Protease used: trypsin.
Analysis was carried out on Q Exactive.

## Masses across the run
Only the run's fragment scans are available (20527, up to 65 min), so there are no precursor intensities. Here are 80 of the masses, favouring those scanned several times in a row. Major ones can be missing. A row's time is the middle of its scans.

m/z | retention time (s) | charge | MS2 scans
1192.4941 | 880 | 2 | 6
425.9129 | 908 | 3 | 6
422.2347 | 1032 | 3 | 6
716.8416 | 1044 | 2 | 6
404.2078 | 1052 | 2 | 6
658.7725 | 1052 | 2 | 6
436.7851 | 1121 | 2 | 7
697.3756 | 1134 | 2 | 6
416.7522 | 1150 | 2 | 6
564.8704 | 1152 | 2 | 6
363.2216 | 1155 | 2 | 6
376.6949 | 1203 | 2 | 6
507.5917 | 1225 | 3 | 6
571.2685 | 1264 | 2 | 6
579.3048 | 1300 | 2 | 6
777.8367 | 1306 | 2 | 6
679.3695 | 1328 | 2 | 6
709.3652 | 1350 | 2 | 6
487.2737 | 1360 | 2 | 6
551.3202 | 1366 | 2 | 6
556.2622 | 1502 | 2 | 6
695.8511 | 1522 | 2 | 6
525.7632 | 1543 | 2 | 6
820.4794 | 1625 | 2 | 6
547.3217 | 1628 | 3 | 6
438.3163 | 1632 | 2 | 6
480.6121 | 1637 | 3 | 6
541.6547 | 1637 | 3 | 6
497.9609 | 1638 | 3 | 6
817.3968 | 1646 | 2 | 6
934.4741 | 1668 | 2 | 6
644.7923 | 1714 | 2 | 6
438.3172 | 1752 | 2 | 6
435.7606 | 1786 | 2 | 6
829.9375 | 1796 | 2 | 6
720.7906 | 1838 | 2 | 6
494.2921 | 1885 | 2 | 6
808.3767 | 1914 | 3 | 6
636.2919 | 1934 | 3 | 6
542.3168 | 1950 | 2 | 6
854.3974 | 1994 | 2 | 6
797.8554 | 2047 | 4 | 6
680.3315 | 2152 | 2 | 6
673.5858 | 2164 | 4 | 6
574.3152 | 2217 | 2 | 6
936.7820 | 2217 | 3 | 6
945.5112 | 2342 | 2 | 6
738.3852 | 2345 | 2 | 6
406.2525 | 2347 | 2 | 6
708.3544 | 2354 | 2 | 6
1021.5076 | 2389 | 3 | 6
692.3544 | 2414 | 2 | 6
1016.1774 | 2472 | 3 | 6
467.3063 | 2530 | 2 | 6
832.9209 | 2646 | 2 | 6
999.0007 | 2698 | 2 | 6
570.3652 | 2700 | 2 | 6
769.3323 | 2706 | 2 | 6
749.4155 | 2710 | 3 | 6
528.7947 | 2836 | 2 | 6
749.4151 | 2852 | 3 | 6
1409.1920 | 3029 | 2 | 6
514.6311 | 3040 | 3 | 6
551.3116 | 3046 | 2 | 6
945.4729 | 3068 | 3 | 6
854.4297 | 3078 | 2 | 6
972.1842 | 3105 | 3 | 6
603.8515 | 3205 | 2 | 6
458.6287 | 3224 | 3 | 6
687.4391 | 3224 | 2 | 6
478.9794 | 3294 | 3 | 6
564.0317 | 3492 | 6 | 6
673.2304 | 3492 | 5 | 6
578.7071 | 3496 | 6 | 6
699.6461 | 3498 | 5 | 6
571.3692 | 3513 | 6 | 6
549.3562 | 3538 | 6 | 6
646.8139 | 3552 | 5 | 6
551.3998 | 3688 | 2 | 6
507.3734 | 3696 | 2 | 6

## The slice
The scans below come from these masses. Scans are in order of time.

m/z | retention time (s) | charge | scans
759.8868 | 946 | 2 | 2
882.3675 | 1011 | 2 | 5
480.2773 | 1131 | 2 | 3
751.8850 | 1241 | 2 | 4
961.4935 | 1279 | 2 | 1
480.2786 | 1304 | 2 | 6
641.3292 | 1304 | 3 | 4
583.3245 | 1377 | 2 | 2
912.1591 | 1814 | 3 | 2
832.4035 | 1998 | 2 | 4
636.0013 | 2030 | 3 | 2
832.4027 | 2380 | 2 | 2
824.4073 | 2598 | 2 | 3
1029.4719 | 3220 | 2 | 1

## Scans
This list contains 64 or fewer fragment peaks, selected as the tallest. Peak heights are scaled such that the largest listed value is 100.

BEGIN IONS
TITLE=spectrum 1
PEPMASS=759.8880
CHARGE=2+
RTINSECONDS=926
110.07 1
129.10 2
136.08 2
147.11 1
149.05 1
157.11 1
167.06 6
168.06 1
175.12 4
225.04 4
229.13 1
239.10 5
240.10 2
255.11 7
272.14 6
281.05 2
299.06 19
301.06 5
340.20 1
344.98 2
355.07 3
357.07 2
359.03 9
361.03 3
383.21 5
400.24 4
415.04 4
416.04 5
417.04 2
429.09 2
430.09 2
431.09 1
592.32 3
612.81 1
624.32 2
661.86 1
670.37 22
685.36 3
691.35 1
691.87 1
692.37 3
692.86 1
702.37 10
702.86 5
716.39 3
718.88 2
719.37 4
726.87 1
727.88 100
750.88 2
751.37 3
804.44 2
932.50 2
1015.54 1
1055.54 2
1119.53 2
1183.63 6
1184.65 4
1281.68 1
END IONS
Explained peaks:
y1: 175.12
y4: 400.24
y6: 691.35
y7: 804.44
y8: 932.50
y11++: 624.32
y12++: 702.37
b2: 272.14
b9: 1119.53
y1-H2O: 157.11
y2-NH3: 229.13
y4-NH3: 383.21
y9-CH4SO: 1015.54
y11-CH4SO: 1183.63
y11-CH4SO++: 592.32
y12-CH4SO++: 670.37
b2-NH3: 255.11
b9-CH4SO: 1055.54
precursor-CH4SO++: 727.88
precursor-H2O++: 750.88
precursor-NH3++: 751.37
imm Y: 136.08
Likeliest peptide: DRPAM(+15.99)QLYQPGAR, 99%

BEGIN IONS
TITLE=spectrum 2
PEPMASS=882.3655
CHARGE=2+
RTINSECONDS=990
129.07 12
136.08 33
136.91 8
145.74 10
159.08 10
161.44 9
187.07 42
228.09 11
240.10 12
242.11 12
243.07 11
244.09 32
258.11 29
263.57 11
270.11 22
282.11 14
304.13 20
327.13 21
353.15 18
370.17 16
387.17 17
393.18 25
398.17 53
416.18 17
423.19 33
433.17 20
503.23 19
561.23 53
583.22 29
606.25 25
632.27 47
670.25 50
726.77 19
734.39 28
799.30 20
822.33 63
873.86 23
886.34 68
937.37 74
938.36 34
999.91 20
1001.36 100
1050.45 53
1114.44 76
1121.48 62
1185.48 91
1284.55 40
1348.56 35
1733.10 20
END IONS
Explained peaks:
y3: 423.19
y4: 583.22
y5: 670.25
y6: 799.30
y7: 886.34
y8: 1001.36
y9: 1114.44
y10: 1185.48
y11: 1348.56
b2: 129.07
b3: 258.11
b5: 416.18
y5-CH4SO: 606.25
y7-CH4SO: 822.33
y8-CH4SO: 937.37
y9-CH4SO: 1050.45
y10-CH4SO: 1121.48
y11-CH4SO: 1284.55
b3-H2O: 240.10
b5-H2O: 398.17
b6-H2O: 561.23
b7-H2O: 632.27
precursor-NH3++: 873.86
internal GT: 159.08
internal GE: 187.07
internal GEG: 244.09
internal GTYA: 393.18
imm Y: 136.08
Likeliest peptide: AGEGTYALDSESC(+57.02)M(+15.99)EK, 99%

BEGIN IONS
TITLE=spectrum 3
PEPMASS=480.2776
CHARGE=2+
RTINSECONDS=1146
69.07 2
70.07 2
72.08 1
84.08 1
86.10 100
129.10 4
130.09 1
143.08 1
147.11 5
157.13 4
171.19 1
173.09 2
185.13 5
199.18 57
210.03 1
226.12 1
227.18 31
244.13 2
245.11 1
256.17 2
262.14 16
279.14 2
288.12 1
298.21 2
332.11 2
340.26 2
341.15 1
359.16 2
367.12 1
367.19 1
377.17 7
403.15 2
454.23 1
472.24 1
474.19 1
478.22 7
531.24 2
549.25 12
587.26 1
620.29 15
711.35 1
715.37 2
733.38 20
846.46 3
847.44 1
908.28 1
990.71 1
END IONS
Explained peaks:
y1: 147.11
y2: 262.14
y3: 377.17
y4: 478.22
y5: 549.25
y6: 620.29
y7: 733.38
y7++: 367.19
y8: 846.46
b2: 227.18
b3: 340.26
y1-H2O: 129.10
y1-NH3: 130.09
y2-H2O: 244.13
y2-NH3: 245.11
y3-H2O: 359.16
y5-H2O: 531.24
y7-H2O: 715.37
a2: 199.18
internal AA: 143.08
internal LA-CO: 157.13
internal AT: 173.09
internal LA: 185.13
internal LAA: 256.17
internal ATD: 288.12
internal LLA: 298.21
internal TDD: 332.11
internal ATDD: 403.15
imm K-NH3: 84.08
imm L/I: 86.10
Likeliest peptide: ILLAATDDK, 99%

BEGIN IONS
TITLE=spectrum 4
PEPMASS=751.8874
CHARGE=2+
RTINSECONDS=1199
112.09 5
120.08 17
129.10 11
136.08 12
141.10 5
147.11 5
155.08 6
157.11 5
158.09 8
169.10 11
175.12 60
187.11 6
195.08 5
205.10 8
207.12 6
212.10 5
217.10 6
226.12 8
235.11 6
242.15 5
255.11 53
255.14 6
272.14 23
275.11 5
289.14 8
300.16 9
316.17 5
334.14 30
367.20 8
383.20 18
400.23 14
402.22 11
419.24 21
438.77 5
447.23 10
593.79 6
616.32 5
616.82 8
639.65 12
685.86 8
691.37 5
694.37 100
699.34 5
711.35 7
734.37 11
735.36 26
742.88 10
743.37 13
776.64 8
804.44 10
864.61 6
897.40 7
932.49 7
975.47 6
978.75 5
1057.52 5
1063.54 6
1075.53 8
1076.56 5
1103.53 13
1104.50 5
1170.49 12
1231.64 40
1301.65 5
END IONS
Against scan 1, the neutral mass is about 16.00 Da lighter. Recurring here: scan 1's b2, y1, y4, y6, y7 and y8. Shifted by that mass, divided by the ion's charge: that scan's b9 to 1103.53, y11++ to 616.32, y12++ to 694.37.
Explained peaks:
y1: 175.12
y4: 400.23
y6: 691.37
y7: 804.44
y8: 932.49
y9: 1063.54
y11: 1231.64
y11++: 616.32
y12++: 694.37
b2: 272.14
b8: 975.47
b9: 1103.53
y1-H2O: 157.11
y1-NH3: 158.09
y4-NH3: 383.20
y12-NH3++: 685.86
b2-NH3: 255.11
precursor-H2O++: 742.88
precursor-NH3++: 743.37
internal PA-CO: 141.10
internal PG: 155.08
internal PA: 169.10
internal QP: 226.12
imm R-NH3: 112.09
imm Y: 136.08
Likeliest peptide: DRPAMQLYQPGAR, 99%

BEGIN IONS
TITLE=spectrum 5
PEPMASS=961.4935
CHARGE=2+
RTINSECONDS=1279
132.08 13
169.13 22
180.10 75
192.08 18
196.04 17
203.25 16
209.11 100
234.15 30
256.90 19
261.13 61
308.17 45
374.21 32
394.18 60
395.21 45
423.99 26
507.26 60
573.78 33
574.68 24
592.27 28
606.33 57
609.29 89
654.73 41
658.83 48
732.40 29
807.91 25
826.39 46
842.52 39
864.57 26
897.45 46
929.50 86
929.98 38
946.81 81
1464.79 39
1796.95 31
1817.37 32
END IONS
Explained peaks:
y2: 234.15
y3: 394.18
y4: 507.26
y5: 606.33
y14++: 807.91
b2: 209.11
b3: 308.17
b4: 395.21
b10++: 573.78
b11++: 609.29
b12++: 658.83
precursor-CH4SO++: 929.50
internal M(+15.99)L: 261.13
Likeliest peptide: AHVSPHEM(+15.99)LQAVVLC(+57.02)SK, 99%

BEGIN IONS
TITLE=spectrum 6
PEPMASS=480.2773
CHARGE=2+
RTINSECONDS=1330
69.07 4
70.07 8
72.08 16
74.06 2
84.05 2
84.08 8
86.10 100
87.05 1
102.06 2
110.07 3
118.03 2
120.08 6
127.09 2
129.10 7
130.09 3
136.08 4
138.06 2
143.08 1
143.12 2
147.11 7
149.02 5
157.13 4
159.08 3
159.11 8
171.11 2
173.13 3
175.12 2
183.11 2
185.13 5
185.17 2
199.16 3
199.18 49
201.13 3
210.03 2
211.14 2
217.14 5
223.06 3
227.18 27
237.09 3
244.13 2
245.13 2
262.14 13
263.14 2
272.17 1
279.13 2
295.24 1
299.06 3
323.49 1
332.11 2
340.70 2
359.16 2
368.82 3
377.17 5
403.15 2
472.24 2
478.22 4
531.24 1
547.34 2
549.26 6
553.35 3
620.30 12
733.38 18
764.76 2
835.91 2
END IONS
Same precursor as scan 3, but 3 min later. The peaks in common include that scan's b2, y1, y2, y3, y4, y5, y6 and y7.
Explained peaks:
y1: 147.11
y2: 262.14
y3: 377.17
y4: 478.22
y5: 549.26
y6: 620.30
y7: 733.38
b2: 227.18
y1-H2O: 129.10
y1-NH3: 130.09
y2-H2O: 244.13
y3-H2O: 359.16
y5-H2O: 531.24
a2: 199.18
internal AA: 143.08
internal LA-CO: 157.13
internal LA: 185.13
internal TDD: 332.11
imm T: 74.06
imm K-NH3: 84.08
imm L/I: 86.10
Likeliest peptide: ILLAATDDK, 99%

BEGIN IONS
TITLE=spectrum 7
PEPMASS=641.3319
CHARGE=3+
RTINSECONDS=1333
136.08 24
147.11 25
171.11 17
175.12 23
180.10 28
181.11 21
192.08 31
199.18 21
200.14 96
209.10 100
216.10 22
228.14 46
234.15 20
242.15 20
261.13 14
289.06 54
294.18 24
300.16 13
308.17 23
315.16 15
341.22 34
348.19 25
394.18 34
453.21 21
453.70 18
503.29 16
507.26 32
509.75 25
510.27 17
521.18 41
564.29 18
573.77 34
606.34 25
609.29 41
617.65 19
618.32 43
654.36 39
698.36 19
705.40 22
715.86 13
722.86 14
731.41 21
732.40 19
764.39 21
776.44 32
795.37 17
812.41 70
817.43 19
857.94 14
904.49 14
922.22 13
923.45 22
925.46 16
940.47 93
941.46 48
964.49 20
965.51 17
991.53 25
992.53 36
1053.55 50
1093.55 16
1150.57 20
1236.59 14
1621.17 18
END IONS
The same neutral mass as scan 5, in a different charge state. Shared peaks include that scan's b2, b3, b10++, b11++, y2, y3, y4 and y5.
Explained peaks:
y1: 147.11
y2: 234.15
y3: 394.18
y4: 507.26
y5: 606.34
y6: 705.40
y7: 776.44
y8: 904.49
y12++: 715.86
y13++: 764.39
y16+++: 617.65
b2: 209.10
b3: 308.17
b6++: 315.16
b8++: 453.21
b9++: 509.75
b10++: 573.77
b11++: 609.29
y13-CH4SO++: 732.40
a2: 181.11
Likeliest peptide: AHVSPHEM(+15.99)LQAVVLC(+57.02)SK, 99%

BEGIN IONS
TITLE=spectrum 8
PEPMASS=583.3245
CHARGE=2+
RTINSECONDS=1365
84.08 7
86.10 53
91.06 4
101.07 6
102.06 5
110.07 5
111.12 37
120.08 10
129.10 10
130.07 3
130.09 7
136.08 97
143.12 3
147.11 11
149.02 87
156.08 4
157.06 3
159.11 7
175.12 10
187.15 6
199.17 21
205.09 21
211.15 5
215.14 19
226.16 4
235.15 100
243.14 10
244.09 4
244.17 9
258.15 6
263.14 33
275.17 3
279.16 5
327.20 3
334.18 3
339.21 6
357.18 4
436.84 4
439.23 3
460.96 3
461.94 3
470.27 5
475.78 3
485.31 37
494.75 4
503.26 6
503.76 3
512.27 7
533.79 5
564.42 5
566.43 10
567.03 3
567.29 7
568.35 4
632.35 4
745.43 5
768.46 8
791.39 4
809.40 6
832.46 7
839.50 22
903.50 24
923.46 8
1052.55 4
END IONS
Explained peaks:
y1: 147.11
y2: 275.17
y4: 485.31
y5: 632.35
y6: 745.43
y7: 832.46
y8: 903.50
b2: 263.14
b3: 334.18
y1-H2O: 129.10
y1-NH3: 130.09
y2-NH3: 258.15
y5-CH4SO: 568.35
y7-CH4SO: 768.46
y8-CH4SO: 839.50
a2: 235.15
internal PL: 211.15
internal PLQ: 339.21
imm K-NH3: 84.08
imm L/I: 86.10
imm Q: 101.07
imm Y: 136.08
Likeliest peptide: YVASLM(+15.99)PLQK, 99%

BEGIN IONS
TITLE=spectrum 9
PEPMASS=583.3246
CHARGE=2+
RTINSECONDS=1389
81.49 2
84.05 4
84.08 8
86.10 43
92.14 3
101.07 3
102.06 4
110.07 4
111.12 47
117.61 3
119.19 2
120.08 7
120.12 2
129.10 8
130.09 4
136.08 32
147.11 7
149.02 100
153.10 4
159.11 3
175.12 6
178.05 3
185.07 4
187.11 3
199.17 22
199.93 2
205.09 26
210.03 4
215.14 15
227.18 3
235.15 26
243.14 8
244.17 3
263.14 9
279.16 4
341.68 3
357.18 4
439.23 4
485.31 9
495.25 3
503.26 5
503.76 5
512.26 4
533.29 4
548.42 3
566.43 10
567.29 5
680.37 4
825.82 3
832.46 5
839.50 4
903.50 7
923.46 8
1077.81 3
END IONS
Same precursor as scan 8 and at about the same time. The peaks in common include that scan's b2, y1, y4, y7 and y8.
Explained peaks:
y1: 147.11
y4: 485.31
y7: 832.46
y8: 903.50
b2: 263.14
y1-H2O: 129.10
y1-NH3: 130.09
y8-CH4SO: 839.50
a2: 235.15
imm Q-NH3: 84.05
imm K-NH3: 84.08
imm L/I: 86.10
imm Q: 101.07
imm Y: 136.08
Likeliest peptide: YVASLM(+15.99)PLQK, 90%

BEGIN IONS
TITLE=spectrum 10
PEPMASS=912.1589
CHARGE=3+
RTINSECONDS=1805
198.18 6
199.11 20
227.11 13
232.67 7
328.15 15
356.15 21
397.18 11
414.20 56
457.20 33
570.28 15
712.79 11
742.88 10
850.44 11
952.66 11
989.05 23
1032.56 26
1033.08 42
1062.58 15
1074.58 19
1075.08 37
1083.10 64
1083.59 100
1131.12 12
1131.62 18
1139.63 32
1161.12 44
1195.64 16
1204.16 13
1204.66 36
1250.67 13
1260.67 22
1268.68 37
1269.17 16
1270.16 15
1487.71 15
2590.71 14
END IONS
Explained peaks:
y4: 414.20
y20++: 989.05
y21++: 1032.56
y22++: 1083.10
y23++: 1139.63
y24++: 1204.16
y25++: 1268.68
b2: 199.11
b3: 328.15
b4: 457.20
b5: 570.28
b23++: 1161.12
y4-NH3: 397.18
y9-NH3: 850.44
y22-NH3++: 1074.58
y23-NH3++: 1131.12
y24-NH3++: 1195.64
internal PE: 227.11
internal PEE: 356.15
y22-NH3++ 13C: 1075.08
y23-NH3++ 13C: 1131.62
y24++ 13C: 1204.66
Likeliest peptide: TPEEITSGTSGATRPIIRPATLAPPSN, 90%

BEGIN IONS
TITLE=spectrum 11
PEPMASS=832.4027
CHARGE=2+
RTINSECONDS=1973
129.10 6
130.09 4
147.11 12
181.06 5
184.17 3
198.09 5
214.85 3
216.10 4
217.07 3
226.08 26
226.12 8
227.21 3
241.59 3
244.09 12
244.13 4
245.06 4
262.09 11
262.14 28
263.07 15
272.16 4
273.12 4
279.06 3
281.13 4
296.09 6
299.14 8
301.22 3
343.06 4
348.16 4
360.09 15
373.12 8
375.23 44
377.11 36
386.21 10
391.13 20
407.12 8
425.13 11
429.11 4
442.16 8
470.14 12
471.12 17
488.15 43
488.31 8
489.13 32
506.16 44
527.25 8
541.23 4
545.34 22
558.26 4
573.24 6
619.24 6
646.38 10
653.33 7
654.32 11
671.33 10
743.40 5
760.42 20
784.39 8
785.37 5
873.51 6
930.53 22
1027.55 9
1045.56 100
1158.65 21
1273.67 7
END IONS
Explained peaks:
y1: 147.11
y2: 262.14
y3: 375.23
y4: 488.31
y5: 545.34
y6: 646.38
y7: 760.42
y8: 873.51
y9: 930.53
y10: 1045.56
y11: 1158.65
y12: 1273.67
b2: 244.09
b3: 391.13
b4: 506.16
b5: 619.24
y1-H2O: 129.10
y1-NH3: 130.09
y2-H2O: 244.13
y7-NH3: 743.40
y10-H2O: 1027.55
b2-H2O: 226.08
b3-H2O: 373.12
b4-H2O: 488.15
b4-NH3: 489.13
a2: 216.10
internal NM(+15.99): 262.09
internal M(+15.99)D: 263.07
internal TGI: 272.16
internal NTG: 273.12
internal NM(+15.99)D: 377.11
internal GINT: 386.21
Likeliest peptide: (+42.01)-SNM(+15.99)DIDGINTGIIDK, 99%

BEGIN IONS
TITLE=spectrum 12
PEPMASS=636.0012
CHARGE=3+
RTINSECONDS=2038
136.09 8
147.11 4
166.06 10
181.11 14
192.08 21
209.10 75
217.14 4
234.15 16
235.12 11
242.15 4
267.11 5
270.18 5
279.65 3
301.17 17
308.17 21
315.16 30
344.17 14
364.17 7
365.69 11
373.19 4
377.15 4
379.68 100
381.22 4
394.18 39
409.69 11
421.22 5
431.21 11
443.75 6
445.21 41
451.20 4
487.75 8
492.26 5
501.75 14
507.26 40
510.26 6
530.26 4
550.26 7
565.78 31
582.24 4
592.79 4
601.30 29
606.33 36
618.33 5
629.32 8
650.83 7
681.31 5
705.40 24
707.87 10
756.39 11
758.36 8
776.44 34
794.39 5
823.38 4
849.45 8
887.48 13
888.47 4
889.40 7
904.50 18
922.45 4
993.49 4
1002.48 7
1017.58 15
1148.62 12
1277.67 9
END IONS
Against scan 5, the neutral mass is about 15.99 Da lighter. Shared peaks include scan 5's b2, b3, y2, y3, y4 and y5. Shifted by that mass, divided by the ion's charge: scan 5's b10++ to 565.78, b11++ to 601.30, b12++ to 650.83.
Explained peaks:
y1: 147.11
y2: 234.15
y3: 394.18
y4: 507.26
y5: 606.33
y6: 705.40
y7: 776.44
y8: 904.50
y9: 1017.58
y10: 1148.62
y11: 1277.67
y12++: 707.87
y13++: 756.39
y15++: 849.45
b2: 209.10
b3: 308.17
b5: 492.26
b6: 629.32
b6++: 315.16
b7: 758.36
b7++: 379.68
b8: 889.40
b8++: 445.21
b9: 1002.48
b9++: 501.75
b10++: 565.78
b11++: 601.30
b12++: 650.83
y3-NH3: 377.15
y8-NH3: 887.48
y8-H2O++: 443.75
a2: 181.11
internal PH: 235.12
internal LQ: 242.15
internal HE: 267.11
internal AVV: 270.18
internal PHE: 364.17
internal MLQ: 373.19
internal HVSP: 421.22
internal SPHE: 451.20
Likeliest peptide: AHVSPHEMLQAVVLC(+57.02)SK, 99%

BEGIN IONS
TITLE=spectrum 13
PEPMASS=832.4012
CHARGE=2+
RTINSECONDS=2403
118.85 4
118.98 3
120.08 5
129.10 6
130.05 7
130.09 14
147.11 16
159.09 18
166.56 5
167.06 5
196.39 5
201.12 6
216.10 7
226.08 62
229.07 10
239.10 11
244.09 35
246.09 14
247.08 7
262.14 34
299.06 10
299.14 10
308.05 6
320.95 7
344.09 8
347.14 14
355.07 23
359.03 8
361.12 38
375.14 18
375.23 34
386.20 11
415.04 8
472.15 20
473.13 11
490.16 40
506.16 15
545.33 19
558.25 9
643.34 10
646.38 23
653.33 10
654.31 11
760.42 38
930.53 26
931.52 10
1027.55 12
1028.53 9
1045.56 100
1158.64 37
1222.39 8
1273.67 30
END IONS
The same precursor as scan 11, but 7 min later. Shared peaks include that scan's y3, y5, y6, y7, y9, y10, y11 and y12.
Explained peaks:
y1: 147.11
y2: 262.14
y3: 375.23
y5: 545.33
y6: 646.38
y7: 760.42
y9: 930.53
y10: 1045.56
y11: 1158.64
y12: 1273.67
b1: 130.05
b2: 244.09
b4: 506.16
y1-H2O: 129.10
y1-NH3: 130.09
y10-H2O: 1027.55
y10-NH3: 1028.53
b2-H2O: 226.08
a2: 216.10
internal GINT: 386.20
Likeliest peptide: (+42.01)-SNM(+15.99)DIDGINTGIIDK, 99%

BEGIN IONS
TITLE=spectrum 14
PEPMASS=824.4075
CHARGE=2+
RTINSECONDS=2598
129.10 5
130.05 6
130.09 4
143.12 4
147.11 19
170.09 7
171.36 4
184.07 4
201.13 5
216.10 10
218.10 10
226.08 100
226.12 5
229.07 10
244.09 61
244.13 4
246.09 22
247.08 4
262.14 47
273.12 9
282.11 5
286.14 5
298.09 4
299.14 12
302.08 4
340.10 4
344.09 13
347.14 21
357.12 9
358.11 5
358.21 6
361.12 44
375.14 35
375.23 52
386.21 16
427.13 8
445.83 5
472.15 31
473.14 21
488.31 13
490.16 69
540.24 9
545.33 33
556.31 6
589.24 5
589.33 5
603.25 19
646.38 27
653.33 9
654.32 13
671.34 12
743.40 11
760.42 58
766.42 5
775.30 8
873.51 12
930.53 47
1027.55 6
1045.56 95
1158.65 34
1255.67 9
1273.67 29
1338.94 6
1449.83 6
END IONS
Compared with scan 13, this peptide measures about 15.99 Da lighter. The peaks in common include scan 13's y3, y5, y6, y7, y9, y10, y11 and y12. Moved by the same mass: scan 13's b4 to 490.16.
Explained peaks:
y1: 147.11
y2: 262.14
y3: 375.23
y4: 488.31
y5: 545.33
y6: 646.38
y7: 760.42
y8: 873.51
y9: 930.53
y10: 1045.56
y11: 1158.65
y12: 1273.67
b1: 130.05
b2: 244.09
b3: 375.14
b4: 490.16
b5: 603.25
b7: 775.30
y1-H2O: 129.10
y1-NH3: 130.09
y2-H2O: 244.13
y7-NH3: 743.40
y10-H2O: 1027.55
y12-H2O: 1255.67
b2-H2O: 226.08
b3-H2O: 357.12
b3-NH3: 358.11
b4-H2O: 472.15
b4-NH3: 473.14
a2: 216.10
a3: 347.14
internal NM-CO: 218.10
internal NM: 246.09
internal MD: 247.08
internal NTG: 273.12
internal IDG: 286.14
internal NMD: 361.12
internal GINT: 386.21
Likeliest peptide: (+42.01)-SNMDIDGINTGIIDK, 99%

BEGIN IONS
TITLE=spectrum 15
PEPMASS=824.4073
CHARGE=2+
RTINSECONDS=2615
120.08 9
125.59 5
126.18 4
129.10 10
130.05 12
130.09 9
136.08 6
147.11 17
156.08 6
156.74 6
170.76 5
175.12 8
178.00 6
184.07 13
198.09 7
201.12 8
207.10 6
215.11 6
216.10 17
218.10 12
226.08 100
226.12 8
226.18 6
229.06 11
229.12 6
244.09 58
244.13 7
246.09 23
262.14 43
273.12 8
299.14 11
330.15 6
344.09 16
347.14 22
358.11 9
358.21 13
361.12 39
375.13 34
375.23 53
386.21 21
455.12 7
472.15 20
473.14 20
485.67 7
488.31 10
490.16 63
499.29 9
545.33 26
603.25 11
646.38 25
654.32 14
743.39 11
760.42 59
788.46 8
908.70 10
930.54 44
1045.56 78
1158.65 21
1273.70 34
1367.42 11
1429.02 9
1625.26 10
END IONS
The same precursor as scan 14 and at about the same time. Recurring here: scan 14's y3, y4, y5, y6, y7, y9, y10 and y11.
Explained peaks:
y1: 147.11
y2: 262.14
y3: 375.23
y4: 488.31
y5: 545.33
y6: 646.38
y7: 760.42
y9: 930.54
y10: 1045.56
y11: 1158.65
b1: 130.05
b2: 244.09
b3: 375.13
b4: 490.16
b5: 603.25
y1-H2O: 129.10
y1-NH3: 130.09
y2-H2O: 244.13
y7-NH3: 743.39
b2-H2O: 226.08
b3-NH3: 358.11
b4-H2O: 472.15
b4-NH3: 473.14
a2: 216.10
a3: 347.14
internal DI-CO: 201.12
internal NM-CO: 218.10
internal DI: 229.12
internal NM: 246.09
internal NMD: 361.12
internal GINT: 386.21
Likeliest peptide: (+42.01)-SNMDIDGINTGIIDK, 99%

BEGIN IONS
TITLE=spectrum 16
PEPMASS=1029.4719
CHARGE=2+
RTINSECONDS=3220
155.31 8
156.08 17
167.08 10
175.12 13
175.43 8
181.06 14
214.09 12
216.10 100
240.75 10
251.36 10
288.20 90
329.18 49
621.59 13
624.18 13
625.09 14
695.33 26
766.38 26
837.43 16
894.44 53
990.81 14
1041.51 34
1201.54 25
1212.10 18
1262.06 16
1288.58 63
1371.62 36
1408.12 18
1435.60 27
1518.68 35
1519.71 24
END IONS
Explained peaks:
y1: 175.12
y2: 288.20
y5: 695.33
y6: 766.38
y7: 837.43
y8: 894.44
y9: 1041.51
y10: 1201.54
y11: 1288.58
y12: 1435.60
b2: 216.10
b3: 329.18
y13-CH4SO: 1518.68
Likeliest peptide: SQLFFM(+15.99)SC(+57.02)FGAAYEDLR, 99%

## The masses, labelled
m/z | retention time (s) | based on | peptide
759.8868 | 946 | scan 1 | DRPAM(+15.99)QLYQPGAR
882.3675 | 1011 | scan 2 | AGEGTYALDSESC(+57.02)M(+15.99)EK
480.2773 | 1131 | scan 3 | ILLAATDDK
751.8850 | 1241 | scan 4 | DRPAMQLYQPGAR
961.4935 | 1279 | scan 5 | AHVSPHEM(+15.99)LQAVVLC(+57.02)SK
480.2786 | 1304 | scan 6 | ILLAATDDK
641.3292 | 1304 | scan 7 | AHVSPHEM(+15.99)LQAVVLC(+57.02)SK
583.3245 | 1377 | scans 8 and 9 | YVASLM(+15.99)PLQK
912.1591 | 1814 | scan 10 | TPEEITSGTSGATRPIIRPATLAPPSN
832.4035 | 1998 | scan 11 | (+42.01)-SNM(+15.99)DIDGINTGIIDK
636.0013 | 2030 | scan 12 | AHVSPHEMLQAVVLC(+57.02)SK
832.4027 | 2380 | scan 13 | (+42.01)-SNM(+15.99)DIDGINTGIIDK
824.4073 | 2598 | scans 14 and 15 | (+42.01)-SNMDIDGINTGIIDK
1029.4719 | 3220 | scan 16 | SQLFFM(+15.99)SC(+57.02)FGAAYEDLR